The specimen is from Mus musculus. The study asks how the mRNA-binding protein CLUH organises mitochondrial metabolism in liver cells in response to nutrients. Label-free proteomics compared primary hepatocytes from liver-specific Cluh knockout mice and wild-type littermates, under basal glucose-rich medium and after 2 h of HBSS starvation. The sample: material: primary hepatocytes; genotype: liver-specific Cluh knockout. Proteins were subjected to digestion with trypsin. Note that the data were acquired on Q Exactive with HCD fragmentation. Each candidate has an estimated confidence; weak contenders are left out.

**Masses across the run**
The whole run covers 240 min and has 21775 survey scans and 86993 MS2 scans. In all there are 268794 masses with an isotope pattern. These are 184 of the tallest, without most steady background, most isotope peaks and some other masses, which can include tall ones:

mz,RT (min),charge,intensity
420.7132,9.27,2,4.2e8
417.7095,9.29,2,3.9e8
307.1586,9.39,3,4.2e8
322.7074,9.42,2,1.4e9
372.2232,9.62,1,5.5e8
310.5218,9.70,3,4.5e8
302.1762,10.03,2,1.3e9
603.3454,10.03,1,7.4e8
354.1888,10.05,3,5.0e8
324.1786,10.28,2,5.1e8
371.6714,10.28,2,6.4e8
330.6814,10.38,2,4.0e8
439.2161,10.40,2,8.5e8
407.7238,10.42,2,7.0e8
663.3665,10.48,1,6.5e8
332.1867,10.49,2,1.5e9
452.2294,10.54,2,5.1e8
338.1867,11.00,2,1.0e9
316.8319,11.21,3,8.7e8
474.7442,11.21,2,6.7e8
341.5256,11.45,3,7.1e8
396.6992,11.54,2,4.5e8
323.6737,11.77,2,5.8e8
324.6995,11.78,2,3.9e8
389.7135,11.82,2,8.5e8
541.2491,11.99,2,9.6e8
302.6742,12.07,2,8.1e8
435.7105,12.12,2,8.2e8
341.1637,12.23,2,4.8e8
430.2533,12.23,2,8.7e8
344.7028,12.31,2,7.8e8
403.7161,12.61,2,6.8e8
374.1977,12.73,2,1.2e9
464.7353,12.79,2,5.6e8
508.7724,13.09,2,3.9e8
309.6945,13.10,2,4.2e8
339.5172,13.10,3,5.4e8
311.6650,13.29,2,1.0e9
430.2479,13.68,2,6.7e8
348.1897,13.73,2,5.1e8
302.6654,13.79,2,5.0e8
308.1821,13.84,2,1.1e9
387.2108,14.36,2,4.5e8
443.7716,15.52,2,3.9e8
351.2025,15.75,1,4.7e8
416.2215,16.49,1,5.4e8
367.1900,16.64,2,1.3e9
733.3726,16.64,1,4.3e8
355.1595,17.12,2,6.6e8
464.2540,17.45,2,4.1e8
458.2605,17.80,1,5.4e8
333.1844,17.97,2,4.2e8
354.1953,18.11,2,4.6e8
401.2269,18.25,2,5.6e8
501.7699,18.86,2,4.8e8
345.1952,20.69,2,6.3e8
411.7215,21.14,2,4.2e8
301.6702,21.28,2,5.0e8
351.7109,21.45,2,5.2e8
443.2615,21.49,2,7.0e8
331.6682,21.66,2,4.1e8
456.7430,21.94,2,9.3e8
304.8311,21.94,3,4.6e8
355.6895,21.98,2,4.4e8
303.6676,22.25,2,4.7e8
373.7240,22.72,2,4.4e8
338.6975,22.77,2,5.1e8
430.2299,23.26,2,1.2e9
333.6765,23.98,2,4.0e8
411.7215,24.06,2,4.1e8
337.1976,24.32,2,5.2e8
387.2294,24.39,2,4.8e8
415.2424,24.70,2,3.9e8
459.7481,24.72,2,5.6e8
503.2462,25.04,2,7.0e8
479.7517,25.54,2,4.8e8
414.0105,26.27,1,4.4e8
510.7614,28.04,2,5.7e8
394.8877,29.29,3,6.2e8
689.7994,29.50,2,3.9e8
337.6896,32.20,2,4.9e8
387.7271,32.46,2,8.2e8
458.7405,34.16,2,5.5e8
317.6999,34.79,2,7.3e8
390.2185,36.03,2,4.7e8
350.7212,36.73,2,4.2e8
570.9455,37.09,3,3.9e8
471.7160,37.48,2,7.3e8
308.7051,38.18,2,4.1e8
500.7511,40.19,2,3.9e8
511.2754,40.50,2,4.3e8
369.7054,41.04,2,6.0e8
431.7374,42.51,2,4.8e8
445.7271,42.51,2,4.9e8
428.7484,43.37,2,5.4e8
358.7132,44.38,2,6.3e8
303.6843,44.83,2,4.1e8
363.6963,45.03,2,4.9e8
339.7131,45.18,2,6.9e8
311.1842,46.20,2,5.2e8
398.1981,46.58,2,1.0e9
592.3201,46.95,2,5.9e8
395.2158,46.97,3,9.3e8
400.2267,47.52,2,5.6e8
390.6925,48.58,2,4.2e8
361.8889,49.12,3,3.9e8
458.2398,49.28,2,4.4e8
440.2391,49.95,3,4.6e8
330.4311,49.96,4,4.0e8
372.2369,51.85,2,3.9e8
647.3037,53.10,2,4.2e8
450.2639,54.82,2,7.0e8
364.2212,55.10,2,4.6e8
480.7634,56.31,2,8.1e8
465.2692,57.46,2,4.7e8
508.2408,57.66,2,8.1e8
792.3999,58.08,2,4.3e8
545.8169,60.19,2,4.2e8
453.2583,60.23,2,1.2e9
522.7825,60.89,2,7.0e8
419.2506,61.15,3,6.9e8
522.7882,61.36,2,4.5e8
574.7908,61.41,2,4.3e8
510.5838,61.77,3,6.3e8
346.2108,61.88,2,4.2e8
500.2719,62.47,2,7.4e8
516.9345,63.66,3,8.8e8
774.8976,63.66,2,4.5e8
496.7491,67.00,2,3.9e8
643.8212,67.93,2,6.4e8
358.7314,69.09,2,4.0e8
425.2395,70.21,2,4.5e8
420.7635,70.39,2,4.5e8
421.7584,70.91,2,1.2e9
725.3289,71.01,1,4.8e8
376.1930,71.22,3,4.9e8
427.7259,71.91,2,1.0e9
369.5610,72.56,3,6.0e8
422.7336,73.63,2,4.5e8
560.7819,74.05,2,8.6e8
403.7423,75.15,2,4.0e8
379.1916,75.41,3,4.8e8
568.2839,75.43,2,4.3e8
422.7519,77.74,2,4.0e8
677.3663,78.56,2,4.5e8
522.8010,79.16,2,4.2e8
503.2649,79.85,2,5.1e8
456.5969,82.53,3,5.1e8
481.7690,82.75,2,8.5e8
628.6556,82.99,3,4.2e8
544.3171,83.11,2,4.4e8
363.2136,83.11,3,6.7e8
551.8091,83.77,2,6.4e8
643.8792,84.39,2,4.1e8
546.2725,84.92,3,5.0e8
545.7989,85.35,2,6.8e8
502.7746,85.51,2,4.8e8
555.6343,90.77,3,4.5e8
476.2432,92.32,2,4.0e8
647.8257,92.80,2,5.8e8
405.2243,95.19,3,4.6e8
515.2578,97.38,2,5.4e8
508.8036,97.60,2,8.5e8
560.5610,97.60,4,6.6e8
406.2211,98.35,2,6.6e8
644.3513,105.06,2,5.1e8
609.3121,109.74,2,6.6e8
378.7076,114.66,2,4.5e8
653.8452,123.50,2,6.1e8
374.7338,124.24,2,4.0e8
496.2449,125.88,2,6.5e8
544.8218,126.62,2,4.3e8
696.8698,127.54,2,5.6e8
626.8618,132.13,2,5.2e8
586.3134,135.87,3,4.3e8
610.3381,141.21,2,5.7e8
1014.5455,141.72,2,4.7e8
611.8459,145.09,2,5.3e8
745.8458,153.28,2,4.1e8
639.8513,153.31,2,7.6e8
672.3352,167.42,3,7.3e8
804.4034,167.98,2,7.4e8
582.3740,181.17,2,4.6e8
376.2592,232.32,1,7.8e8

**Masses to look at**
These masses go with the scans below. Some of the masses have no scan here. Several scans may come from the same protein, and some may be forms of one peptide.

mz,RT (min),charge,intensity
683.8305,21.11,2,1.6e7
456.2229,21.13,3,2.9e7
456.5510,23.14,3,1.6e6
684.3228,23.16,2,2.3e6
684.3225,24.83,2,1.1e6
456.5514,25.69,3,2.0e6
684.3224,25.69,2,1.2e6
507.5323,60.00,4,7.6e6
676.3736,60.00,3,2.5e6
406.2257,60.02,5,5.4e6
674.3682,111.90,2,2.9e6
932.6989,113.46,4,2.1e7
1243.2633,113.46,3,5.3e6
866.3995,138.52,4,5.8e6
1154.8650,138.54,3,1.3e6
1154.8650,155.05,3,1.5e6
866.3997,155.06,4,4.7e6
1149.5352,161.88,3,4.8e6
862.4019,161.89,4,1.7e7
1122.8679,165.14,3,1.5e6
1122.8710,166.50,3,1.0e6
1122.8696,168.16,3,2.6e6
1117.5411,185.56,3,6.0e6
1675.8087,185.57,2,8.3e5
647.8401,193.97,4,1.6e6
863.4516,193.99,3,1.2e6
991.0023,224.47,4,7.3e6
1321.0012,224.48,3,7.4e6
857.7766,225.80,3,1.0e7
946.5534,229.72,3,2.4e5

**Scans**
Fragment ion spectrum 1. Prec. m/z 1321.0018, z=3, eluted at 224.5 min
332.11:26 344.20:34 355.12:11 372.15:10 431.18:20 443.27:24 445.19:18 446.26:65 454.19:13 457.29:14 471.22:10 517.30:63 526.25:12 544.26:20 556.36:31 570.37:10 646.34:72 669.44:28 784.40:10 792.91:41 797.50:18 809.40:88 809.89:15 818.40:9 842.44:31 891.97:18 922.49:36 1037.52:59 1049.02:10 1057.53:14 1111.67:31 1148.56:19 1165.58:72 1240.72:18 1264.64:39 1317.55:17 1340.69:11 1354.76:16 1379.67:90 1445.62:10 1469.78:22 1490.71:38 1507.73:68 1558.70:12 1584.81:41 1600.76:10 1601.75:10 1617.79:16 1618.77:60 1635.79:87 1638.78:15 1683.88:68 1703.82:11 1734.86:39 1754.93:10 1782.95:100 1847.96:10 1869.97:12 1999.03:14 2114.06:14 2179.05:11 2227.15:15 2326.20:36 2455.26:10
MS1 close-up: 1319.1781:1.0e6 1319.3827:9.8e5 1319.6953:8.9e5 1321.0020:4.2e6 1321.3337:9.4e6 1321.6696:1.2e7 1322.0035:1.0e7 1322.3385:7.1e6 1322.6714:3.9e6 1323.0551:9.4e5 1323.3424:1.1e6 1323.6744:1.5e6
Proposed peptide: MLVVLLQGTRENDDVVSEDLVQQDVQDLYEAGELK
Match probability: 98%
Protein: Annexin A6 (Anxa6, P14824)
Fragment assignments: b16 1782.95, y12 1379.67, y7 809.40, y14 1635.79, y6 646.34, y10 1165.58, y13 1507.73, b15 1683.88, y4 446.26, y5 517.30, y14-NH3 1618.77, y9 1037.52, b14²⁺ 792.91, b14 1584.81, y15 1734.86, y11 1264.64, y13-NH3 1490.71, b21 2326.20, y8 922.49, b3 344.20, b15²⁺ 842.44, b5 556.36, b10 1111.67, b6 669.44, int SED 332.11, b4 443.27, b13 1469.78, int VSED 431.18, y10-NH3 1148.56, b11 1240.72, b7 797.50, int SEDL 445.19, b16²⁺ 891.97, y14-H2O 1617.79, b12 1354.76, y14-NH3²⁺ 809.89, b20 2227.15, b18 1999.03, b19 2114.06, b19²⁺ 1057.53, b17 1869.97, y19 2179.05, b14-NH3²⁺ 784.40, int VQQD 471.22, int QQD 372.15, b19-NH3²⁺ 1049.02, y14²⁺ 818.40

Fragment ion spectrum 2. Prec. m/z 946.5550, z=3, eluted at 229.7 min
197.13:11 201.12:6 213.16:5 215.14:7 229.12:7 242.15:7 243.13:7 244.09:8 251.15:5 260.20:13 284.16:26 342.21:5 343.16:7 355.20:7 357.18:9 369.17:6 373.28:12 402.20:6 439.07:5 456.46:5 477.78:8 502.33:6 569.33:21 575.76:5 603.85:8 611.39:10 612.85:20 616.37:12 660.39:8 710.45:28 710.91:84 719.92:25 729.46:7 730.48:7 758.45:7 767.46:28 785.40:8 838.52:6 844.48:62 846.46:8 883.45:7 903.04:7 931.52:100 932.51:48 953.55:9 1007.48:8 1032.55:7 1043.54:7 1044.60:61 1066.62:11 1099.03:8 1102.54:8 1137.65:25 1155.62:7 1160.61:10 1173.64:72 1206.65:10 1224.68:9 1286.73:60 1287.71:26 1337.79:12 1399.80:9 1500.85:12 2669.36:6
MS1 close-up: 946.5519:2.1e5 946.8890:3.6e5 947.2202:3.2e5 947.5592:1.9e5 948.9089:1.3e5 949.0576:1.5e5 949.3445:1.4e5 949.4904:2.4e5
Proposed peptide: KIQQLVQDIASLTLLEISDLNELLK
Match probability: 90%
Protein: Large ribosomal subunit protein bL12m (Mrpl12, Q9DB15)
Fragment assignments: y8 931.52, b13-H2O²⁺ 710.91, y10 1173.64, y7 844.48, y9 1044.60, y11 1286.73, b14-H2O²⁺ 767.46, b6 710.45, b13²⁺ 719.92, b10 1137.65, b10²⁺ 569.33, b11²⁺ 612.85, y2 260.20, b12 1337.79, y13 1500.85, y5 616.37, y3 373.28, int LT-H2O 197.13, b9 1066.62, b5 611.39, b11 1224.68, b8 953.55, y12 1399.80, int QDI 357.18, b12-H2O²⁺ 660.39, b11-H2O²⁺ 603.85, int QD 244.09, int LT 215.14, int LE 243.13, y10-H2O 1155.62, int IQ 242.15, int VQD 343.16, int DI 229.12, y6 729.46, y4 502.33, b7 838.52, int SL 201.12, int LV 213.16

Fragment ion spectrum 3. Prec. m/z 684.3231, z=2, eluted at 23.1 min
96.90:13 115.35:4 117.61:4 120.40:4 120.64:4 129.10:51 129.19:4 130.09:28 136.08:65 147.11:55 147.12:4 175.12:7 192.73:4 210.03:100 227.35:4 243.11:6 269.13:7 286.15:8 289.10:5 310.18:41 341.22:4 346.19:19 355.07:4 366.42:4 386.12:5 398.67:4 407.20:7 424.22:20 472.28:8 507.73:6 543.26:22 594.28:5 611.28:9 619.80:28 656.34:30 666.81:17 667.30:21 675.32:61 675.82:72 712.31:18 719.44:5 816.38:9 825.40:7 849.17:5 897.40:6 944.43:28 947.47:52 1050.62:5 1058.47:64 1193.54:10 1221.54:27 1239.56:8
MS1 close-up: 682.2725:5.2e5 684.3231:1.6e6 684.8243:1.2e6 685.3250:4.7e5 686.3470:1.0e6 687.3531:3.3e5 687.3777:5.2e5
Proposed peptide: Q(deam)RQEIC(cam)QNYK
Match probability: 90%
Protein: Annexin A6 (Anxa6, P14824)
Fragment assignments: parent-NH3²⁺ 675.82, imm Y 136.08, b8 1058.47, parent-H2O²⁺ 675.32, y1 147.11, y1-H2O 129.10, y2 310.18, b5 656.34, b7 944.43, y1-NH3 130.09, y9²⁺ 619.80, b9 1221.54, b4 543.26, y3 424.22, y5 712.31, a9 1193.54, b9²⁺ 611.28, b6 816.38, b2 286.15, y6 825.40, y3-NH3 407.20, b2-NH3 269.13, int QN 243.11, int C(cam)Q 289.10

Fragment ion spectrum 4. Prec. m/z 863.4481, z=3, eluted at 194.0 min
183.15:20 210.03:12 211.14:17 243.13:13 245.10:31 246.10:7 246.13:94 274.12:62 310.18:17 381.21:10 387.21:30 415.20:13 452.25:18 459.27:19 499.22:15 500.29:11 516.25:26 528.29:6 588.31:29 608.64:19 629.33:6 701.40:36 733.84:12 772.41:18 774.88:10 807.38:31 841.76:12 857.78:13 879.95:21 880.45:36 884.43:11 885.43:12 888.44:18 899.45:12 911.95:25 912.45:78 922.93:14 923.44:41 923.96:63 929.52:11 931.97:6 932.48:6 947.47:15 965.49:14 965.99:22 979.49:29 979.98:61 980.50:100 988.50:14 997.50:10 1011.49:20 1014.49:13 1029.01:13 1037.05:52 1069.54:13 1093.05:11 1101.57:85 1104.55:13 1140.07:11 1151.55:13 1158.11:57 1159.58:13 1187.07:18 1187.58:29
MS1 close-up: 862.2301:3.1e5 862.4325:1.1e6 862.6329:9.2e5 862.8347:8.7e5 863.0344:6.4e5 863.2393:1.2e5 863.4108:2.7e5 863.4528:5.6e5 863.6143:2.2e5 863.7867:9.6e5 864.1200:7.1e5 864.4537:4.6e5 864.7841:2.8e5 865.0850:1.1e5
Proposed peptide: C(cam)LIEILASRTNEQMHQLVAAYK
Match probability: 90%
Protein: Annexin A6 (Anxa6, P14824)
Fragment assignments: y17²⁺ 980.50, a2 246.13, y19²⁺ 1101.57, y16²⁺ 923.96, b2 274.12, y20²⁺ 1158.11, y18²⁺ 1037.05, b3 387.21, b4 516.25, y20³⁺ 772.41, y15²⁺ 888.44, y4 452.25, y2 310.18, int IE 243.13, b19²⁺ 1104.55, parent-NH3³⁺ 857.78, y19-NH3²⁺ 1093.05, b20²⁺ 1140.07, y8 929.52, y3 381.21, b5 629.33

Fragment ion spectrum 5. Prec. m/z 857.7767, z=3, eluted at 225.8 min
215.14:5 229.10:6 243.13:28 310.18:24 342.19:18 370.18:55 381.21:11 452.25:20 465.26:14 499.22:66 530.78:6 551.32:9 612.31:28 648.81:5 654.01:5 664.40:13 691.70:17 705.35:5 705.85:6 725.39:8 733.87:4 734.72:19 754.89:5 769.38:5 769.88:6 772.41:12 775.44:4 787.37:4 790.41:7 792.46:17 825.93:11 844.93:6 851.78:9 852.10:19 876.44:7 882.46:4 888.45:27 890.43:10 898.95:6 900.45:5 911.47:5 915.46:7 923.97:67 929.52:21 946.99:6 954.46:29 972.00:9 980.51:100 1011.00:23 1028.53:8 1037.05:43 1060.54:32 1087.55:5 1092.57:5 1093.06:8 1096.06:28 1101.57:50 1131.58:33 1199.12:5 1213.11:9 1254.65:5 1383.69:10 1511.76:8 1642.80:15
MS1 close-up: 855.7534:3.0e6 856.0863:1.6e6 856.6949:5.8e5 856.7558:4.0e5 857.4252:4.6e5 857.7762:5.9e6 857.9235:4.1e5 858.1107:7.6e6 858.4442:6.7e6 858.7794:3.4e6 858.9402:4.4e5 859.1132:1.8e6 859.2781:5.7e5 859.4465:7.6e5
Compared with scan 4, the neutral mass is about 17.01 Da lighter. The peaks in common include scan 4's y4, y8, y15²⁺, y16²⁺, y17²⁺, y18²⁺, y19²⁺ and y20³⁺. Moved by the same mass, divided by the ion's charge: scan 4's b5 to 612.31, b19²⁺ to 1096.06, b20²⁺ to 1131.58.
Proposed peptide: C(pyrocam)LIEILASRTNEQMHQLVAAYK
Match probability: 70%
Protein: Annexin A6 (Anxa6, P14824), if the peptide is right
Fragment assignments: y17²⁺ 980.51, y16²⁺ 923.97, b4 499.22, b3 370.18, y19²⁺ 1101.57, y18²⁺ 1037.05, b20²⁺ 1131.58, b16²⁺ 954.46, int IE 243.13, b19²⁺ 1096.06, b5 612.31, y15²⁺ 888.45, y2 310.18, b17²⁺ 1011.00, y8 929.52, y4 452.25, y19³⁺ 734.72, parent-NH3³⁺ 852.10, a3 342.19, y7 792.46, b14 1642.80, y8²⁺ 465.26, y6 664.40, y20³⁺ 772.41, y3 381.21, b12 1383.69, b15²⁺ 890.43, y17-NH3²⁺ 972.00, parent-H2O³⁺ 851.78, b21²⁺ 1213.11, y5 551.32, b13 1511.76, y18-NH3²⁺ 1028.53, y19-NH3²⁺ 1093.06, b6 725.39, y16-NH3²⁺ 915.46, a2 229.10, y9²⁺ 530.78, y14²⁺ 844.93, int IE-CO 215.14, b19-NH3²⁺ 1087.55, y19-H2O²⁺ 1092.57, b11 1254.65, y7-NH3 775.44

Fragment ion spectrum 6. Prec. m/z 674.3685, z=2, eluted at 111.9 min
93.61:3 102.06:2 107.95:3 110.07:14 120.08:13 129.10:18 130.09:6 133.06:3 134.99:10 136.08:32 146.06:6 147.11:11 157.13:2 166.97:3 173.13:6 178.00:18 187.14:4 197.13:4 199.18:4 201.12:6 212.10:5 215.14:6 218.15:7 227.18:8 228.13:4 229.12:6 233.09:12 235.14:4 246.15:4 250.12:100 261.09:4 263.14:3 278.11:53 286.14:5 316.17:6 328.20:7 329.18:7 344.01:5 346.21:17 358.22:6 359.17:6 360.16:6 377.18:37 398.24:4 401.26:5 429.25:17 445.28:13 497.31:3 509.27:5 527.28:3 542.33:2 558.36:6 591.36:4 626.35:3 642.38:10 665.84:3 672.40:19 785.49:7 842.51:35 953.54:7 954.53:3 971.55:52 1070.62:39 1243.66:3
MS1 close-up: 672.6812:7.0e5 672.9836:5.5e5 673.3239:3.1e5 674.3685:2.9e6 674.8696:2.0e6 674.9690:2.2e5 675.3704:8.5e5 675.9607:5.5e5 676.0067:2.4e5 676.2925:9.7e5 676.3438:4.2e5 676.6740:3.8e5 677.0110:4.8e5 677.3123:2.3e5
Proposed peptide: NYVQ(deam)GINLVQAK
Match probability: 99%
Protein: Large ribosomal subunit protein bL12m (Mrpl12, Q9DB15)
Fragment assignments: a2 250.12, b2 278.11, y9 971.55, y10 1070.62, b3 377.18, y8 842.51, imm Y 136.08, y6 672.40, y1-H2O 129.10, y3 346.21, y4 445.28, y1 147.11, y3-NH3 329.18, y7 785.49, y3-H2O 328.20, y2 218.15, y1-NH3 130.09, b3-NH3 360.16, b3-H2O 359.17, y2-NH3 201.12, int VQ(deam) 229.12, y5 558.36, int VQ(deam)G 286.14, int IN 228.13, int YV-CO 235.14, int GINL 398.24, b2-NH3 261.09, y9-NH3 954.53, int YV 263.14

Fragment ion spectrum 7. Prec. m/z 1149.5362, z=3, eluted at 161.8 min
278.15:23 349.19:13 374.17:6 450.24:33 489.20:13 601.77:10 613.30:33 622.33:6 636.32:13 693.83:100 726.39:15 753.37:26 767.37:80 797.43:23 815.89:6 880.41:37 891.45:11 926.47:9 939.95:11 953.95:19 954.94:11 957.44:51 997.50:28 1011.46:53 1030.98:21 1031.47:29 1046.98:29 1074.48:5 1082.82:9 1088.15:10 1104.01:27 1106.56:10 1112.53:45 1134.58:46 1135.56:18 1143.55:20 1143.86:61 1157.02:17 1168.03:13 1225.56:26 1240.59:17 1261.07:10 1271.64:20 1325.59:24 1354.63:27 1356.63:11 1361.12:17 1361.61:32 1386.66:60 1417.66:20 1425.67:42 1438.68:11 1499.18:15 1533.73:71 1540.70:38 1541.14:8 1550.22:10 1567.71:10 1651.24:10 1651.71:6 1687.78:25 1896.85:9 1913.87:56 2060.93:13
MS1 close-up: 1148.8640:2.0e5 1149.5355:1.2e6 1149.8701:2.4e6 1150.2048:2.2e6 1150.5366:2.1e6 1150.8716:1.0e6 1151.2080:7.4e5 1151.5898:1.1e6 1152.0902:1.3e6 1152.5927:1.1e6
Proposed peptide: IAQGAMYRGSVHDFPEFDANQDAEALYTAMK
Match probability: 99%
Protein: Annexin A6 (Anxa6, P14824)
Fragment assignments: b13²⁺ 693.83, b14²⁺ 767.37, b14 1533.73, parent-NH3³⁺ 1143.86, b13 1386.66, y17 1913.87, b18²⁺ 1011.46, y17²⁺ 957.44, b11 1134.58, y10 1112.53, y13 1425.67, y14 1540.70, b16²⁺ 880.41, y5 613.30, y4 450.24, b19²⁺ 1046.98, y18²⁺ iso1 1031.47, y9 997.50, b20²⁺ 1104.01, y12 1354.63, b22²⁺ 1225.56, y15 1687.78, b24²⁺ 1325.59, y2 278.15, y7 797.43, y18²⁺ 1030.98, b12 1271.64, b26²⁺ 1417.66, b17²⁺ 953.95, y11 1240.59, y20²⁺ 1157.02, b25²⁺ 1361.12, b27²⁺ 1499.18, y6 726.39, b12²⁺ 636.32, int DFPE 489.20, y3 349.19, y18 2060.93, b21²⁺ 1168.03, y24²⁺ 1356.63, b8 891.45, y28²⁺ 1567.71, b23²⁺ 1261.07, y29³⁺ 1088.15, y8 926.47, y17-NH3 1896.85, int FPE 374.17, b15²⁺ 815.89

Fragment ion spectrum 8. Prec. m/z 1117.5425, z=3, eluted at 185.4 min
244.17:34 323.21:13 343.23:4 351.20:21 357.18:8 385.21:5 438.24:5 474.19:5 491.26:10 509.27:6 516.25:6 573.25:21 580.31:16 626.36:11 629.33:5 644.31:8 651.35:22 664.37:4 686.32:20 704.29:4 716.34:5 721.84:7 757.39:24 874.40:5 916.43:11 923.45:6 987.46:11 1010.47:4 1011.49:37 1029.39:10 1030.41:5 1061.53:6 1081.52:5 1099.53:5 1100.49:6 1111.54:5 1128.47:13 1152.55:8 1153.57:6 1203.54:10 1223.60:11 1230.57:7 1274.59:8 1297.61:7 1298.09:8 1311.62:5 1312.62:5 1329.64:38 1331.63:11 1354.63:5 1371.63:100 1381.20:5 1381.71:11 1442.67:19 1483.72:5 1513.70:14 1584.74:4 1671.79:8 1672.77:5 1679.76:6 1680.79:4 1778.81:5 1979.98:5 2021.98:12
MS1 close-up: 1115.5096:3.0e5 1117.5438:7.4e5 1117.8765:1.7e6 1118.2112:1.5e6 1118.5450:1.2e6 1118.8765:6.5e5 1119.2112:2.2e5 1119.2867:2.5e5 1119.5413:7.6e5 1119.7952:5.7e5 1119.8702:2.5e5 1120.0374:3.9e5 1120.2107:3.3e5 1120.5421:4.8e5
Proposed peptide: IQDVGLMPMGGMVPGPVSAAAPASEAAEEEDVPK
Match probability: 99%
Protein: Large ribosomal subunit protein bL12m (Mrpl12, Q9DB15)
Fragment assignments: y13 1371.63, b13 1329.64, y21²⁺ 1011.49, y2 244.17, b7 757.39, int VPGP 351.20, int PMGGMV 573.25, y13²⁺ 686.32, y14 1442.67, y15 1513.70, y21 2021.98, y9 987.46, b6 626.36, y8 916.43, y11 1203.54, y17 1671.79, y12 1274.59, b3 357.18, b12 1230.57, y27²⁺ 1297.61, y14²⁺ 721.84, int PGPVSA 509.27, int PMGGM 474.19, int DVGL 385.21, b4-H2O 438.24, y28-NH3²⁺ 1354.63, y6 716.34, parent-H2O³⁺ 1111.54, b21 1979.98, b15 1483.72, b13-NH3 1312.62, b13-H2O 1311.62, b11-H2O 1081.52, b11 1099.53, y3 343.23, y16 1584.74

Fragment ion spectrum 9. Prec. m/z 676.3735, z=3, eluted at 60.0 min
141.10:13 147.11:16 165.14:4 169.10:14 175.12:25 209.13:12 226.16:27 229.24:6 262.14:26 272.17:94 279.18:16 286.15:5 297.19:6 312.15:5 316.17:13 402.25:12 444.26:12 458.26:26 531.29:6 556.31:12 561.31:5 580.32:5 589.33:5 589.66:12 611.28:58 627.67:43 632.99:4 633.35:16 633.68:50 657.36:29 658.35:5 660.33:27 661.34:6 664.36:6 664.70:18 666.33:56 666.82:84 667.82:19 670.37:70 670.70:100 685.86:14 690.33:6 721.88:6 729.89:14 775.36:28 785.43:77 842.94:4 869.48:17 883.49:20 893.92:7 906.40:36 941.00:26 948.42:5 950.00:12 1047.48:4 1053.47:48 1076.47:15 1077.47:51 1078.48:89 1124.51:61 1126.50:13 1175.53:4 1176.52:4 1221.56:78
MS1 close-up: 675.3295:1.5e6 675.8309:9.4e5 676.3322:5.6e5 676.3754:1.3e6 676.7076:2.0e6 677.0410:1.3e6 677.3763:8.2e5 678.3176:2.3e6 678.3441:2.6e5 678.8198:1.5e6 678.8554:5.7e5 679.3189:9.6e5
Proposed peptide: ERTHFTVRLTEAKPVDK
Match probability: 90%
Protein: Large ribosomal subunit protein bL12m (Mrpl12, Q9DB15)
Fragment assignments: parent-NH3³⁺ 670.70, b13²⁺ 785.43, parent-H2O³⁺ 670.37, y2 262.14, b16²⁺ 941.00, y4 458.26, b15²⁺ 883.49, y8-H2O 869.48, y1 147.11, b11²⁺ 685.86, int PVD 312.15, b2 286.15
Probably co-isolated: KPAFMDEEVQR, charge 2, m/z 675.33; its peaks: y1 175.12, b2 226.16, b3 297.19, y3 402.25, b4 444.26, y4 531.29, y5 660.33, b6 690.33, y6 775.36, y7 906.40, b8 948.42, b9 1047.48, y8 1053.47, y9 1124.51, y10 1221.56

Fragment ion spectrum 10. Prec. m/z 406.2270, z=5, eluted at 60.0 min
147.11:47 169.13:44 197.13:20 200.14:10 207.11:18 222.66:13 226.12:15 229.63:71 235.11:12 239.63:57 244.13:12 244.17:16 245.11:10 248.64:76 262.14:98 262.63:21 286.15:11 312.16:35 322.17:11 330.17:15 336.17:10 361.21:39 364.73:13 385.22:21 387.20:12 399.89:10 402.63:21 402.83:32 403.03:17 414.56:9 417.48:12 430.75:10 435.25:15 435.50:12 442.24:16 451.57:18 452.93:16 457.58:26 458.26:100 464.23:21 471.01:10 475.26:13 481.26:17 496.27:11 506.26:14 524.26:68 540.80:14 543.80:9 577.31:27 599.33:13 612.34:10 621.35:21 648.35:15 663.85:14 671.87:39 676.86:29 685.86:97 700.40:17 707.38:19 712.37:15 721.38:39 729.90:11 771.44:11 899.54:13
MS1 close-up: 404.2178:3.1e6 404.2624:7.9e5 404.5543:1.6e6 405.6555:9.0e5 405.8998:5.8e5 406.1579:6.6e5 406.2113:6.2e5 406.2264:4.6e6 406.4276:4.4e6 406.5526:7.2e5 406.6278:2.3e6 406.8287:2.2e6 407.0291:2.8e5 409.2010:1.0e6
Same neutral mass as scan 9, in a different charge state and at about the same time. The peaks in common include that scan's b2, b11²⁺, y1, y2 and y4.
Proposed peptide: ERTHFTVRLTEAKPVDK
Match probability: 99%
Protein: Large ribosomal subunit protein bL12m (Mrpl12, Q9DB15)
Fragment assignments: y4 458.26, y2 262.14, b11²⁺ 685.86, y4²⁺ 229.63, b4 524.26, y1 147.11, int PV-CO 169.13, y3 361.21, b12²⁺ 721.38, int PVD 312.16, parent-NH3⁵⁺ 402.83, b11-H2O²⁺ 676.86, b11³⁺ 457.58, parent-H2O⁵⁺ 402.63, b4²⁺ 262.63, b10²⁺ 621.35, int PV 197.13, parent-NH3⁵⁺ iso1 403.03, b12³⁺ 481.26, y12³⁺ 452.93, b12-H2O²⁺ 712.37, b3 387.20, y2-H2O 244.13, b2 286.15, int AK 200.14, b10-H2O²⁺ 612.34, b5²⁺ 336.17, y2-NH3 245.11, b10³⁺ 414.56

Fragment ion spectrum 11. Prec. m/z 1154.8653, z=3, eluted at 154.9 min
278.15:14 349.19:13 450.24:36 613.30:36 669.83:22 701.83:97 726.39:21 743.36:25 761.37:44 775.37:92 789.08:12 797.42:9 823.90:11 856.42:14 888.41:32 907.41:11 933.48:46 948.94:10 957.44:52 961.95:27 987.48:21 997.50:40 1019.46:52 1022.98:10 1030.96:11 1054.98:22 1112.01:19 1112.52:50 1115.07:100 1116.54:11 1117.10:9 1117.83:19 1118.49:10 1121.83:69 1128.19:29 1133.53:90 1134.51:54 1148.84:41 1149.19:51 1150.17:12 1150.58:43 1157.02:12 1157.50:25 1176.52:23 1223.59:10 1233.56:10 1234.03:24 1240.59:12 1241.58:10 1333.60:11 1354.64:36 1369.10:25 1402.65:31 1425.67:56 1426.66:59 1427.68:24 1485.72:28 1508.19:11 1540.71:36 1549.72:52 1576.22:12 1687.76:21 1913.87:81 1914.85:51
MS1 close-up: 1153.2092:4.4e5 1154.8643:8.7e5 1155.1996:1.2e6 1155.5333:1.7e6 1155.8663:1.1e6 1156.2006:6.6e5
Against scan 7, the neutral mass is about 15.99 Da heavier. Recurring here: scan 7's y12, y13, y14, y15, y17, y17²⁺, y18²⁺ and y20²⁺. Moved by the same mass, divided by the ion's charge: scan 7's b11 to 1150.58, b13 to 1402.65, b13²⁺ to 701.83, b14 to 1549.72, b14²⁺ to 775.37.
Proposed peptide: IAQGAM(ox)YRGSVHDFPEFDANQDAEALYTAMK
Match probability: 99%
Protein: Annexin A6 (Anxa6, P14824)
Fragment assignments: b13²⁺ 701.83, b14²⁺ 775.37, b11-NH3 1133.53, y17 1913.87, y13 iso1 1426.66, y13 1425.67, b18²⁺ 1019.46, b14 1549.72, y17²⁺ 957.44, parent-NH3³⁺ 1149.19, y10 1112.52, b11 1150.58, y9 997.50, y5 613.30, y12 1354.64, y14 1540.71, y4 450.24, b16²⁺ 888.41, b13 1402.65, b14-CH4SO 1485.72, b17²⁺ 961.95, b25²⁺ 1369.10, b19²⁺ 1054.98, y6 726.39, y15 1687.76, b20²⁺ 1112.01, y2 278.15, y3 349.19, y20²⁺ 1157.02, y11 1240.59, b24²⁺ 1333.60, y18²⁺ 1030.96, b15²⁺ 823.90, b22²⁺ 1233.56, y17-NH3²⁺ 948.94, y7 797.42

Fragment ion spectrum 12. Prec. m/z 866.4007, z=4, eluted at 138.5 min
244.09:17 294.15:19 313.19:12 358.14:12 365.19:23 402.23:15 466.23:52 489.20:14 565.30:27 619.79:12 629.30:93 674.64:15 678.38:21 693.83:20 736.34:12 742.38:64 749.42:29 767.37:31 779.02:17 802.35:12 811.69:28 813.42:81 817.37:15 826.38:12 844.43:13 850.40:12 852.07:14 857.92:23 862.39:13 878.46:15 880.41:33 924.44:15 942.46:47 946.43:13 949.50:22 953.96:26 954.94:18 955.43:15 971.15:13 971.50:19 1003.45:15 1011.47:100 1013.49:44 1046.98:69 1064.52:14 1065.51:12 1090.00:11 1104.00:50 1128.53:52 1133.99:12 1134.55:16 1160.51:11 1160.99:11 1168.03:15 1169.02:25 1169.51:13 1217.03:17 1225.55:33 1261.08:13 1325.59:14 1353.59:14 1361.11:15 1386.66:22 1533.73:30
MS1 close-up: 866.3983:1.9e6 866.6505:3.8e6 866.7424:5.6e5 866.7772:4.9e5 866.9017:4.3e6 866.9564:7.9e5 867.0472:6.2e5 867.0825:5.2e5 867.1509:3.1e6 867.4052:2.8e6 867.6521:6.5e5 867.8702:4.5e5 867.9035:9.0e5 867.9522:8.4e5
Compared with scan 7, this peptide measures about 15.99 Da heavier. Shared peaks include that scan's b18²⁺, b19²⁺, b20²⁺, b21²⁺, b22²⁺, b23²⁺, b24²⁺ and b25²⁺. Shifted by that mass: that scan's y2 to 294.15, y3 to 365.19, y4 to 466.23, y5 to 629.30, y6 to 742.38.
Proposed peptide: IAQGAMYRGSVHDFPEFDANQDAEALYTAM(ox)K
Match probability: 99%
Protein: Annexin A6 (Anxa6, P14824)
Fragment assignments: b18²⁺ 1011.47, y5 629.30, y7 813.42, b19²⁺ 1046.98, y6 742.38, y10 1128.53, y4 466.23, b20²⁺ 1104.00, y8 942.46, y9 1013.49, b22²⁺ 1225.55, b16²⁺ 880.41, b14²⁺ 767.37, b14 1533.73, y7-CH4SO 749.42, b17²⁺ 953.96, y3 365.19, b13 1386.66, y9-CH4SO 949.50, y6-CH4SO 678.38, b13²⁺ 693.83, y2 294.15, b22-NH3²⁺ 1217.03, int QD 244.09, b21³⁺ 779.02, y8-CH4SO 878.46, b18³⁺ 674.64, b21²⁺ 1168.03, y8-H2O 924.44, y4-CH4SO 402.23, b25²⁺ 1361.11, b22³⁺ 817.37, int DFPE 489.20, b24²⁺ 1325.59, y10-CH4SO 1064.52, y12-NH3 1353.59, b23²⁺ 1261.08, b20³⁺ 736.34, y11-H2O²⁺ 619.79, int NQD 358.14, parent-CH4SO⁴⁺ 850.40, b3 313.19

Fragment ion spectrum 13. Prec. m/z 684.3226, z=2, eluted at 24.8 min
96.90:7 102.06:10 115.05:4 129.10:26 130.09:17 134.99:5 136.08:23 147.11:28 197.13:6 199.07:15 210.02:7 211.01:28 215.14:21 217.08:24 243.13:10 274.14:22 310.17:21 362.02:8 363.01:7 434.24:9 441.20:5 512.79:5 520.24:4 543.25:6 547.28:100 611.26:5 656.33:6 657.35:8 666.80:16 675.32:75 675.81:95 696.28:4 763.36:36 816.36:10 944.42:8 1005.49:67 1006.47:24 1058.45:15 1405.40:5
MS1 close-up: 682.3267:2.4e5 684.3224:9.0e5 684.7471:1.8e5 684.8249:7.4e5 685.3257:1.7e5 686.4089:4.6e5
The same precursor as scan 3, but 2 min later. A modification may sit on another residue here, which would move the fragments between the two sites. Recurring here: that scan's b4, b5, b7, b8, y1 and y2.
Proposed peptide: QRQ(deam)EIC(cam)QNYK
Match probability: 55%
Runners-up: Q(deam)RQEIC(cam)QNYK (confidence 40%)
The peaks do not settle the modification site.
Protein: Annexin A6 (Anxa6, P14824)
Fragment assignments, taking the likeliest candidate: parent-NH3²⁺ 675.81, parent-H2O²⁺ 675.32, y1 147.11, y1-H2O 129.10, imm Y 136.08, y2 310.17, y1-NH3 130.09, b8 1058.45, imm E 102.06, b6 816.36, b7 944.42, b5 656.33, b4 543.25, b9²⁺ 611.26

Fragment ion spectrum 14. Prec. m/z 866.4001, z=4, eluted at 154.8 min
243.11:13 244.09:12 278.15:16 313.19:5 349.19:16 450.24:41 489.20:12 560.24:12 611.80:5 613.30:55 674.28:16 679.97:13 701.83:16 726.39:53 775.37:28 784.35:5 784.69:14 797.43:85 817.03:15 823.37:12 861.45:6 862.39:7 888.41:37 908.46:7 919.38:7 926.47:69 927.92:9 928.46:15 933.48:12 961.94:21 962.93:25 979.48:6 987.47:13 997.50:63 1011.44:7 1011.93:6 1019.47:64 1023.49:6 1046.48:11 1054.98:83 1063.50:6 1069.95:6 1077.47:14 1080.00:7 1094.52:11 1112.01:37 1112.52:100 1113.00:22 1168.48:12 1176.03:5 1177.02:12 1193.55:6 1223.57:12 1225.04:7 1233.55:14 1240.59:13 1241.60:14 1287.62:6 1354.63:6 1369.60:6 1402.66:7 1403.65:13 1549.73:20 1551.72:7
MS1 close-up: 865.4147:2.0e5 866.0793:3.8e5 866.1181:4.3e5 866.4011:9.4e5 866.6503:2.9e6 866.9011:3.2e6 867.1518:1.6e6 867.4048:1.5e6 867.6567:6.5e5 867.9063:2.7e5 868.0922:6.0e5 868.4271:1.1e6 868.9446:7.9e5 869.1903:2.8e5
Same neutral mass as scan 11, at another charge and at about the same time. The peaks in common include that scan's y4, y5, y6, y7, y9, y10, y11 and y12.
Proposed peptide: IAQGAM(ox)YRGSVHDFPEFDANQDAEALYTAMK
Match probability: 99%
Protein: Annexin A6 (Anxa6, P14824)
Fragment assignments: y10 1112.52, y7 797.43, b19²⁺ 1054.98, y8 926.47, b18²⁺ 1019.47, y9 997.50, y5 613.30, y6 726.39, y4 450.24, b16²⁺ 888.41, b20²⁺ 1112.01, b14²⁺ 775.37, b17²⁺ 961.94, b14 1549.73, y3 349.19, b13²⁺ 701.83, y2 278.15, int PEFDAN 674.28, y11 iso1 1241.60, b22²⁺ 1233.55, b21³⁺ iso1 784.69, y11 1240.59, b18³⁺ 679.97, int NQ 243.11, y11-NH3 1223.57, int PEFDA 560.24, int QD 244.09, int DFPE 489.20, y10-H2O 1094.52, b19-NH3²⁺ 1046.48, y8-H2O 908.46, b22-NH3²⁺ 1225.04, b13 1402.66, b12 1287.62, y12 1354.63, y9-H2O 979.48, b21³⁺ 784.35, b21²⁺ 1176.03, y11-H2O²⁺ 611.80, b3 313.19

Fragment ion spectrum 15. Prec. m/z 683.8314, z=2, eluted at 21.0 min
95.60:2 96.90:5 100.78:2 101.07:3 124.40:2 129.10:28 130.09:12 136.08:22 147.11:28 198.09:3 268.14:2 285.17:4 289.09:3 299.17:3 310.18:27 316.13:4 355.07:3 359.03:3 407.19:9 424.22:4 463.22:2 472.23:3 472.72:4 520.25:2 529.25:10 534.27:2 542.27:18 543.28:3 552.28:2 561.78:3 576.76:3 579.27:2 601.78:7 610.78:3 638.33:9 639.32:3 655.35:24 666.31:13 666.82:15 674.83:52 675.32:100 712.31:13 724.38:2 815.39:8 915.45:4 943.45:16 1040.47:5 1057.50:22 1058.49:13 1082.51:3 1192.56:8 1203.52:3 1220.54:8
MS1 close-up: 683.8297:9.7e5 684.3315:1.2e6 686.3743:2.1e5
Relative to scan 3, this peptide measures about 0.98 Da lighter. The peaks in common include that scan's y1, y2, y3 and y5. Moved by the same mass: scan 3's b2 to 285.17, b4 to 542.27, b5 to 655.35, b6 to 815.39, b7 to 943.45.
Proposed peptide: QRQEIC(cam)QNYK
Match probability: 99%
Protein: Annexin A6 (Anxa6, P14824)
Fragment assignments: parent-NH3²⁺ 675.32, parent-H2O²⁺ 674.83, y1-H2O 129.10, y1 147.11, y2 310.18, b5 655.35, imm Y 136.08, b8 1057.50, b4 542.27, b7 943.45, y5 712.31, y1-NH3 130.09, b8²⁺ 529.25, b5-NH3 638.33, y3-NH3 407.19, b9 1220.54, b6 815.39, b9-H2O²⁺ 601.78, b8-NH3 1040.47, y3 424.22, b2 285.17, a7 915.45, b7²⁺ 472.23, a1 101.07, b9²⁺ 610.78, int C(cam)Q 289.09, y8 1082.51, b9-NH3 1203.52, y4 552.28, b7-H2O²⁺ 463.22, b2-NH3 268.14, b8-H2O²⁺ 520.25, y4-H2O 534.27

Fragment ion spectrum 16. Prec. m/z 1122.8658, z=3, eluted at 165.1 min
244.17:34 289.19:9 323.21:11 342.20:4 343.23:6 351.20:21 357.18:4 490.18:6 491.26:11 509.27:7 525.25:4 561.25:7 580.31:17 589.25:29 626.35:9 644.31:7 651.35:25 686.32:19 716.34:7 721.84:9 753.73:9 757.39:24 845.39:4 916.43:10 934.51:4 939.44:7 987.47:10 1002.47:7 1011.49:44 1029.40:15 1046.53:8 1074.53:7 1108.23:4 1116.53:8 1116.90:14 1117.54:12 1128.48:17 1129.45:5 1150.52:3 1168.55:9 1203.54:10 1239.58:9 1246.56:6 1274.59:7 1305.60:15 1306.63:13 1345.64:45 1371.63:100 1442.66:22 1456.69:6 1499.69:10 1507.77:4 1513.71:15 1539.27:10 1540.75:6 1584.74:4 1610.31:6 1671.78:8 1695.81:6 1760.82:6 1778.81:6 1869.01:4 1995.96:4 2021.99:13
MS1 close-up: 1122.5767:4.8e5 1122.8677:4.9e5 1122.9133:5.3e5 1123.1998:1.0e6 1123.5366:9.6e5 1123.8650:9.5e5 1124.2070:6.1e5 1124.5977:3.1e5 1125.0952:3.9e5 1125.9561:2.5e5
Against scan 8, the neutral mass is about 15.97 Da heavier. Recurring here: scan 8's y13, y13²⁺, y14²⁺, y15, y16, y17, y21 and y21²⁺. Shifted by that mass, divided by the ion's charge: scan 8's b12 to 1246.56, b13 to 1345.64, b15 to 1499.69, b21 to 1995.96, y27²⁺ to 1305.60.
Proposed peptide: IQDVGLMPM(ox)GGMVPGPVSAAAPASEAAEEEDVPK
Match probability: 60%
Runners-up: IQDVGLMPMGGM(ox)VPGPVSAAAPASEAAEEEDVPK (confidence 40%)
The peaks do not settle the modification site.
Protein: Large ribosomal subunit protein bL12m (Mrpl12, Q9DB15)
Fragment assignments, taking the likeliest candidate: y13 1371.63, b13 1345.64, y21²⁺ 1011.49, y2 244.17, int PM(ox)GGMV 589.25, b7 757.39, b14 1442.66, int VPGP 351.20, y13²⁺ 686.32, y27²⁺ 1305.60, y15 1513.71, y21 2021.99, y23-H2O²⁺ 1117.54, y11 1203.54, b15 1499.69, y8 916.43, y9 987.47, b6 626.35, y14²⁺ 721.84, y17 1671.78, int PGPVSA 509.27, y6 716.34, y21-H2O²⁺ 1002.47, y12 1274.59, int PM(ox)GGM 490.18, b12 1246.56, y3 343.23, b17 1695.81, b21 1995.96, y16 1584.74, y7 845.39, b3 357.18

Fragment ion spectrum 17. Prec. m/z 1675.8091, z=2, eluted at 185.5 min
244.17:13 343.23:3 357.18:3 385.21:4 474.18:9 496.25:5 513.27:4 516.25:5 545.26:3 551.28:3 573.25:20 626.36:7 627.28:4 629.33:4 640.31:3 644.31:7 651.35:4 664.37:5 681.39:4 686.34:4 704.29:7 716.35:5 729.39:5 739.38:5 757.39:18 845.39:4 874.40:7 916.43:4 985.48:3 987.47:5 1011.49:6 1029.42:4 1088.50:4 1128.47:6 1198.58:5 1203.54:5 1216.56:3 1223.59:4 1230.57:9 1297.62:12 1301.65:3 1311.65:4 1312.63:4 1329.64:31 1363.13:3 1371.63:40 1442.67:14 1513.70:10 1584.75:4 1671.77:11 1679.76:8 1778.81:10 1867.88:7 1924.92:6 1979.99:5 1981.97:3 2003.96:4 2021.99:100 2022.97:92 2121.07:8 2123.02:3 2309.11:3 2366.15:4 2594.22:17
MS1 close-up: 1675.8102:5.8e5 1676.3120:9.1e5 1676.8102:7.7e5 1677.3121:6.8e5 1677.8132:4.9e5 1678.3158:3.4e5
Same neutral mass as scan 8, at another charge and at about the same time. The peaks in common include that scan's y13, y14, y15, y16, y17, y21, y21²⁺ and y27²⁺.
Proposed peptide: IQDVGLMPMGGMVPGPVSAAAPASEAAEEEDVPK
Match probability: 99%
Protein: Large ribosomal subunit protein bL12m (Mrpl12, Q9DB15)
Fragment assignments: y21 2021.99, y13 1371.63, b13 1329.64, int PMGGMV 573.25, b7 757.39, y27 2594.22, y14 1442.67, y2 244.17, y27²⁺ 1297.62, y17 1671.77, y15 1513.70, b12 1230.57, int PMGGM 474.18, y22 2121.07, y19 1867.88, b6 626.36, y21²⁺ 1011.49, y20 1924.92, y6 716.35, b21 1979.99, b5-NH3 496.25, y9 987.47, y11 1203.54, a7 729.39, b7-H2O 739.38, y16 1584.75, b13-H2O 1311.65, y7 845.39, b5 513.27, int DVGL 385.21, y25 2366.15, b13-NH3 1312.63, y21-H2O 2003.96, y8 916.43, y3 343.23, y24 2309.11, b3 357.18, a13 1301.65, y28²⁺ 1363.13, b9 985.48

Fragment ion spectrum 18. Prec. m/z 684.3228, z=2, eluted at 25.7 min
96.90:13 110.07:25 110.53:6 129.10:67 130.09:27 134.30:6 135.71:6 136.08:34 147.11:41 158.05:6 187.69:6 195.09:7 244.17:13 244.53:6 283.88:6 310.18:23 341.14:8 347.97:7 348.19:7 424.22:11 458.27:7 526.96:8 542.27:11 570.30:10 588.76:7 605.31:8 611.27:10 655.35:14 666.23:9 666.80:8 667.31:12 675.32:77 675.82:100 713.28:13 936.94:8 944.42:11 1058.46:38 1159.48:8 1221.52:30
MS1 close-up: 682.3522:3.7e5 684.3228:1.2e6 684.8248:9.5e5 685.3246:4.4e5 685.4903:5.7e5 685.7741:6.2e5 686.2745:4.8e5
The same precursor as scan 3, but 3 min later. A modification may sit on another residue here, which would move the fragments between the two sites. Recurring here: scan 3's b7, b8, b9, b9²⁺, y1, y2 and y3.
Proposed peptide: QRQEIC(cam)Q(deam)NYK
Match probability: 95%
Protein: Annexin A6 (Anxa6, P14824)
Fragment assignments: parent-NH3²⁺ 675.82, parent-H2O²⁺ 675.32, y1-H2O 129.10, y1 147.11, b8 1058.46, imm Y 136.08, b9 1221.52, y1-NH3 130.09, y2 310.18, b5 655.35, y5 713.28, y3 424.22, b7 944.42, b4 542.27, b9²⁺ 611.27

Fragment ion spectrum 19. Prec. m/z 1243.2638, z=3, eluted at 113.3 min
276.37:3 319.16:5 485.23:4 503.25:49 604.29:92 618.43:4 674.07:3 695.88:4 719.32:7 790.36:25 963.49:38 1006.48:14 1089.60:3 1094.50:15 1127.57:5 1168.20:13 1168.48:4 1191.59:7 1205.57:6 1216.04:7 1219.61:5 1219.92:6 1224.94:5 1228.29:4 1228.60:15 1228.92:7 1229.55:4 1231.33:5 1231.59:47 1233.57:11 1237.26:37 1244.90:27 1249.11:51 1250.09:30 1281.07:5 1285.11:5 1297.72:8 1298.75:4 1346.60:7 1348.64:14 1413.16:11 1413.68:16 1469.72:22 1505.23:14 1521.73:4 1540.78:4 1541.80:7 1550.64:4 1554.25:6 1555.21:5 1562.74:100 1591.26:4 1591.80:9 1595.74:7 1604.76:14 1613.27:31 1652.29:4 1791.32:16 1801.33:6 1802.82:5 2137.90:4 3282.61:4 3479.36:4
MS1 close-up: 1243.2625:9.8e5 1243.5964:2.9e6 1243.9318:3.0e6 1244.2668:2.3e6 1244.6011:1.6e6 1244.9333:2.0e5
Proposed peptide: ILISLATGNREEGGENRDQAQEDAQEIADTPSGDK
Match probability: 90%
Protein: a variant or close relative of Annexin A6 (Anxa6, P14824)
Fragment assignments: b29²⁺ 1562.74, y6 604.29, b23²⁺ 1249.11, y5 503.25, y12 1231.59, b18²⁺ 963.49, parent-H2O³⁺ 1237.26, b30²⁺ 1613.27, y8 790.36, b27²⁺ 1469.72, b34²⁺ 1791.32, y20²⁺ 1094.50, b28²⁺ 1505.23, b30-NH3²⁺ 1604.76, b25²⁺ 1348.64, b26²⁺ 1413.16, b12 1297.72, y23²⁺ 1216.04, b22²⁺ 1191.59, y7 719.32, y13 1346.60, b29-NH3²⁺ 1554.25, y34³⁺ 1205.57, y17 1802.82, y3 319.16, y29-NH3²⁺ 1550.64, y5-H2O 485.23, b15 1540.78

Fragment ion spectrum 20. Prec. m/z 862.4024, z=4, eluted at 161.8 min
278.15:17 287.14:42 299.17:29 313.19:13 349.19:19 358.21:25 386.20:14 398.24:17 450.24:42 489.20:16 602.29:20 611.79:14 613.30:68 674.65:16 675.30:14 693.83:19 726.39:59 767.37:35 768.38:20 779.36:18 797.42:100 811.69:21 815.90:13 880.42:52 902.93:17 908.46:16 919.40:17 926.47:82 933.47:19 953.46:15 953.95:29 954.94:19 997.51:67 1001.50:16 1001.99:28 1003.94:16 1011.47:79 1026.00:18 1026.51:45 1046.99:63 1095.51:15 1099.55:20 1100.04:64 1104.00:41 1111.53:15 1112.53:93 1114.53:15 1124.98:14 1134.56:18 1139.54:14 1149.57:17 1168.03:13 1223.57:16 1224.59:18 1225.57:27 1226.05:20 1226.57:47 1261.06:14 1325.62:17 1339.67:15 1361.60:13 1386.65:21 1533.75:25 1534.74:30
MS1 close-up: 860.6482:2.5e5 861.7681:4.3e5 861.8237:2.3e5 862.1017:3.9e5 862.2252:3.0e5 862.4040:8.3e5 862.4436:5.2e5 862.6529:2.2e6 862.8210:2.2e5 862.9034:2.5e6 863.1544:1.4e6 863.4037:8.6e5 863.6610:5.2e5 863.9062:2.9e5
Same neutral mass as scan 7, at another charge and at about the same time. Shared peaks include that scan's y3, y4, y5, y6, y7, y8, y9 and y10.
Proposed peptide: IAQGAMYRGSVHDFPEFDANQDAEALYTAMK
Match probability: 99%
Protein: Annexin A6 (Anxa6, P14824)
Fragment assignments: y7 797.42, y10 1112.53, y8 926.47, b18²⁺ 1011.47, y5 613.30, y9 997.51, b19²⁺ 1046.99, y6 726.39, b16²⁺ 880.42, y4 450.24, b20²⁺ 1104.00, b14²⁺ 767.37, b14 iso1 1534.74, b17²⁺ 953.95, b22²⁺ 1225.57, b14 1533.75, b13 1386.65, b13²⁺ 693.83, y3 349.19, b11 1134.56, y2 278.15, y8-H2O 908.46, b18³⁺ 674.65, y11-NH3 1223.57, int DFPE 489.20, y10-NH3 1095.51, b23²⁺ 1261.06, y11-H2O²⁺ 611.79, b15²⁺ 815.90, b21²⁺ 1168.03, b3 313.19

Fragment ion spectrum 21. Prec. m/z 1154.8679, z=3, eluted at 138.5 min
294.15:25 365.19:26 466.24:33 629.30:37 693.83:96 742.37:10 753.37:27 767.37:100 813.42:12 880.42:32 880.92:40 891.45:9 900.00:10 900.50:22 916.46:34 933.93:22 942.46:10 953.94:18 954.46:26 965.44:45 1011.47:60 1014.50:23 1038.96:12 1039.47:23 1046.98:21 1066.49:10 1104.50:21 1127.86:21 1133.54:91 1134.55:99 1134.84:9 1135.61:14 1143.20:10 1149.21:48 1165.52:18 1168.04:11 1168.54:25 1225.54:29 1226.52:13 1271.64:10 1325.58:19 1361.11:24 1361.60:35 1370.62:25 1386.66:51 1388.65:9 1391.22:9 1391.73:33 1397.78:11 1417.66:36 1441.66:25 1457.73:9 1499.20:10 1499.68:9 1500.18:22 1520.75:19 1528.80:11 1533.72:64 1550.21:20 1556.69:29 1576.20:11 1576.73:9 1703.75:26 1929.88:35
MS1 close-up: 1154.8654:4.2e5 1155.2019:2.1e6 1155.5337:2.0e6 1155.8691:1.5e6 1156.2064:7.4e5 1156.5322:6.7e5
Same neutral mass as scan 12, in a different charge state and at about the same time. Recurring here: scan 12's b25²⁺, y2, y3, y4, y5, y6, y7 and y8.
Proposed peptide: IAQGAMYRGSVHDFPEFDANQDAEALYTAM(ox)K
Match probability: 99%
Protein: Annexin A6 (Anxa6, P14824)
Fragment assignments: b14²⁺ 767.37, b11 1134.55, b13²⁺ 693.83, parent-CH4SO³⁺ 1133.54, b14 1533.72, b18²⁺ 1011.47, b13 1386.66, parent-NH3³⁺ 1149.21, y17²⁺ 965.44, b16²⁺ iso1 880.92, y5 629.30, b26²⁺ 1417.66, y17 1929.88, y4 466.24, b16²⁺ 880.42, b22²⁺ 1225.54, y14 1556.69, y15 1703.75, y3 365.19, y12 1370.62, y2 294.15, y13 1441.66, b21²⁺ iso1 1168.54, b25²⁺ 1361.11, y18²⁺ iso1 1039.47, b19²⁺ 1046.98, b24²⁺ 1325.58, b17²⁺ 953.94, y18²⁺ 1038.96, y7 813.42, b29-H2O²⁺ 1576.20, b21²⁺ 1168.04, y6 742.37, b27²⁺ 1499.20, b12 1271.64, y8 942.46, b29-NH3²⁺ 1576.73, b8 891.45

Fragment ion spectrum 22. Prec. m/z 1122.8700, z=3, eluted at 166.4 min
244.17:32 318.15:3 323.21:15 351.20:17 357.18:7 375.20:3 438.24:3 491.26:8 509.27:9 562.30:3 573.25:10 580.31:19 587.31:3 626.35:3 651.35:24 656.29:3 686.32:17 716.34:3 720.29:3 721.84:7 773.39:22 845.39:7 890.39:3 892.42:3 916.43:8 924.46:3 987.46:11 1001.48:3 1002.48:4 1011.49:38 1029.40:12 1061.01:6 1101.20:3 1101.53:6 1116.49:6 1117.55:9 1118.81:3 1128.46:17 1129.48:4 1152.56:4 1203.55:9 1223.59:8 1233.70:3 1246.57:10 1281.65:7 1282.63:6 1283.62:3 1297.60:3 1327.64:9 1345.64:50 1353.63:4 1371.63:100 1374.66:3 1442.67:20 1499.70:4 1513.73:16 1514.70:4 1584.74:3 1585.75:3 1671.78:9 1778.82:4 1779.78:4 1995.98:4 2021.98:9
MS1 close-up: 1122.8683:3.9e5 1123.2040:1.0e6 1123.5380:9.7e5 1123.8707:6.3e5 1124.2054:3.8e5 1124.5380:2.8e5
Compared with scan 8, this peptide measures about 15.98 Da heavier. Recurring here: scan 8's y13, y13²⁺, y14²⁺, y16, y17, y21, y21²⁺ and y27²⁺. Moved by the same mass: that scan's b7 to 773.39, b12 to 1246.57, b13 to 1345.64, b15 to 1499.70, b21 to 1995.98.
Proposed peptide: IQDVGLM(ox)PMGGMVPGPVSAAAPASEAAEEEDVPK
Match probability: 99%
Protein: Large ribosomal subunit protein bL12m (Mrpl12, Q9DB15)
Fragment assignments: y13 1371.63, b13 1345.64, y21²⁺ 1011.49, y2 244.17, b7 773.39, b14 1442.67, int VPGP 351.20, y13²⁺ 686.32, y9 987.46, int PMGGMV 573.25, b12 1246.57, y17 1671.78, int PGPVSA 509.27, y21 2021.98, y23-H2O²⁺ 1117.55, y11 1203.55, b13-H2O 1327.64, y8 916.43, y7 845.39, b3 357.18, y14²⁺ 721.84, y22²⁺ 1061.01, y10 1116.49, y13-H2O 1353.63, b15 1499.70, b21 1995.98, y21-H2O²⁺ 1002.48, y16 iso1 1585.75, y27²⁺ 1297.60, b4-H2O 438.24, y5 587.31, b6 626.35, y16 1584.74, y6 716.34, int GLM(ox) 318.15, b9 1001.48

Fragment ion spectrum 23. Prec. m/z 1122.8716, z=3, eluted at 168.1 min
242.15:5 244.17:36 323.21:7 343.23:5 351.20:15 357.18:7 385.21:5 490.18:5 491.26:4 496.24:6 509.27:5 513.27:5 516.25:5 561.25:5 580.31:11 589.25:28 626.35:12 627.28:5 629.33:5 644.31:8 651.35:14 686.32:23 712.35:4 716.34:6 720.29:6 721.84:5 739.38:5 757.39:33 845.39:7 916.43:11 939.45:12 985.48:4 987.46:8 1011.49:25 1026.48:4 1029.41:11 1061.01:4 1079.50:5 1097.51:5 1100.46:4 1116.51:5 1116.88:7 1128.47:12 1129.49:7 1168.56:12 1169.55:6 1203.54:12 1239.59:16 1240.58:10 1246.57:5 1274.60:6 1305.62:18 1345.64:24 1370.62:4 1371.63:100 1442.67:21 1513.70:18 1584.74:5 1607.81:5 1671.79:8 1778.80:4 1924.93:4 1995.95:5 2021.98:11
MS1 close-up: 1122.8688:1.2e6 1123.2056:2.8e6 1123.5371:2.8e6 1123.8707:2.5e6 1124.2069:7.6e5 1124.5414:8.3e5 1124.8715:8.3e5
The same precursor as scan 22, but 2 min later. A modification may sit on another residue here, which would move the fragments between the two sites. The peaks in common include scan 22's y13, y13²⁺, y14²⁺, y16, y17, y21, y21²⁺ and y22²⁺.
Proposed peptide: IQDVGLMPM(ox)GGMVPGPVSAAAPASEAAEEEDVPK
Match probability: 55%
Runners-up: IQDVGLMPMGGM(ox)VPGPVSAAAPASEAAEEEDVPK (confidence 40%)
The peaks do not settle the modification site.
Protein: Large ribosomal subunit protein bL12m (Mrpl12, Q9DB15)
Fragment assignments, taking the likeliest candidate: y13 1371.63, y2 244.17, b7 757.39, int PM(ox)GGMV 589.25, y21²⁺ 1011.49, b13 1345.64, y13²⁺ 686.32, b14 1442.67, y27²⁺ 1305.62, y15 1513.70, int VPGP 351.20, b6 626.35, y11 1203.54, y8 916.43, y21 2021.98, y17 1671.79, y9 987.46, y7 845.39, parent-H2O³⁺ 1116.88, b3 357.18, y6 716.34, b5-NH3 496.24, y12 1274.60, b21 1995.95, b7-H2O 739.38, b12 1246.57, b11-H2O 1097.51, int DVGL 385.21, int PGPVSA 509.27, y14²⁺ 721.84, y10 1116.51, int PM(ox)GGM 490.18, y3 343.23, b2 242.15, b5 513.27, y16 1584.74, y22²⁺ 1061.01, b20 1924.93

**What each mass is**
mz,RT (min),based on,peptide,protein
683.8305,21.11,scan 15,QRQEIC(cam)QNYK,Anxa6
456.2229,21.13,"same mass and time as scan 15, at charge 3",QRQEIC(cam)QNYK,Anxa6
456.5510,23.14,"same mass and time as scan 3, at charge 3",Q(deam)RQEIC(cam)QNYK,Anxa6
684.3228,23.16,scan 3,Q(deam)RQEIC(cam)QNYK,Anxa6
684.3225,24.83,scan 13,QRQ(deam)EIC(cam)QNYK (site uncertain),Anxa6
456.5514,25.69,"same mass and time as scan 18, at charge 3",QRQEIC(cam)Q(deam)NYK,Anxa6
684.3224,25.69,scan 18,QRQEIC(cam)Q(deam)NYK,Anxa6
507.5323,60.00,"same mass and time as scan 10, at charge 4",ERTHFTVRLTEAKPVDK,Mrpl12
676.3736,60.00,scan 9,ERTHFTVRLTEAKPVDK,Mrpl12
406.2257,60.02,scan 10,ERTHFTVRLTEAKPVDK,Mrpl12
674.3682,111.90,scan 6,NYVQ(deam)GINLVQAK,Mrpl12
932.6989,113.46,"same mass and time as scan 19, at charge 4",ILISLATGNREEGGENRDQAQEDAQEIADTPSGDK,a variant or close relative of Anxa6
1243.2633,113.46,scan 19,ILISLATGNREEGGENRDQAQEDAQEIADTPSGDK,a variant or close relative of Anxa6
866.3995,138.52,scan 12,IAQGAMYRGSVHDFPEFDANQDAEALYTAM(ox)K,Anxa6
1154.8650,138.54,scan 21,IAQGAMYRGSVHDFPEFDANQDAEALYTAM(ox)K,Anxa6
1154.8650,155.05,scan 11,IAQGAM(ox)YRGSVHDFPEFDANQDAEALYTAMK,Anxa6
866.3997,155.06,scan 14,IAQGAM(ox)YRGSVHDFPEFDANQDAEALYTAMK,Anxa6
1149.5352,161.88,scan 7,IAQGAMYRGSVHDFPEFDANQDAEALYTAMK,Anxa6
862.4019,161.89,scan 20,IAQGAMYRGSVHDFPEFDANQDAEALYTAMK,Anxa6
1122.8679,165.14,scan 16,IQDVGLMPM(ox)GGMVPGPVSAAAPASEAAEEEDVPK (site uncertain),Mrpl12
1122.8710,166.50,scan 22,IQDVGLM(ox)PMGGMVPGPVSAAAPASEAAEEEDVPK,Mrpl12
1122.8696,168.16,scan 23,IQDVGLMPM(ox)GGMVPGPVSAAAPASEAAEEEDVPK (site uncertain),Mrpl12
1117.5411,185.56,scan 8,IQDVGLMPMGGMVPGPVSAAAPASEAAEEEDVPK,Mrpl12
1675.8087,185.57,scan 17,IQDVGLMPMGGMVPGPVSAAAPASEAAEEEDVPK,Mrpl12
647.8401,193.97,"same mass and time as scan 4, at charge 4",C(cam)LIEILASRTNEQMHQLVAAYK,Anxa6
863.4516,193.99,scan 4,C(cam)LIEILASRTNEQMHQLVAAYK,Anxa6
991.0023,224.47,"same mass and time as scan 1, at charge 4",MLVVLLQGTRENDDVVSEDLVQQDVQDLYEAGELK,Anxa6
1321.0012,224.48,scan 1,MLVVLLQGTRENDDVVSEDLVQQDVQDLYEAGELK,Anxa6
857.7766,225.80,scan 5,C(pyrocam)LIEILASRTNEQMHQLVAAYK (uncertain),"Anxa6, if the peptide is right"
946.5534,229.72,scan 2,KIQQLVQDIASLTLLEISDLNELLK,Mrpl12

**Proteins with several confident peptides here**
- Scans 1, 3, 4, 7, 11, 12, 13, 14, 15, 18, 19, 20 and 21: 5 peptides of Annexin A6 (Anxa6, P14824) or of its close relatives. Scan 5 may belong here too.
- Scans 2, 6, 8, 9, 10, 16, 17, 22 and 23: 4 peptides of Large ribosomal subunit protein bL12m (Mrpl12, Q9DB15). These scans cover residues 64-88, 93-126, 129-145 and 154-165 of its 201 residues.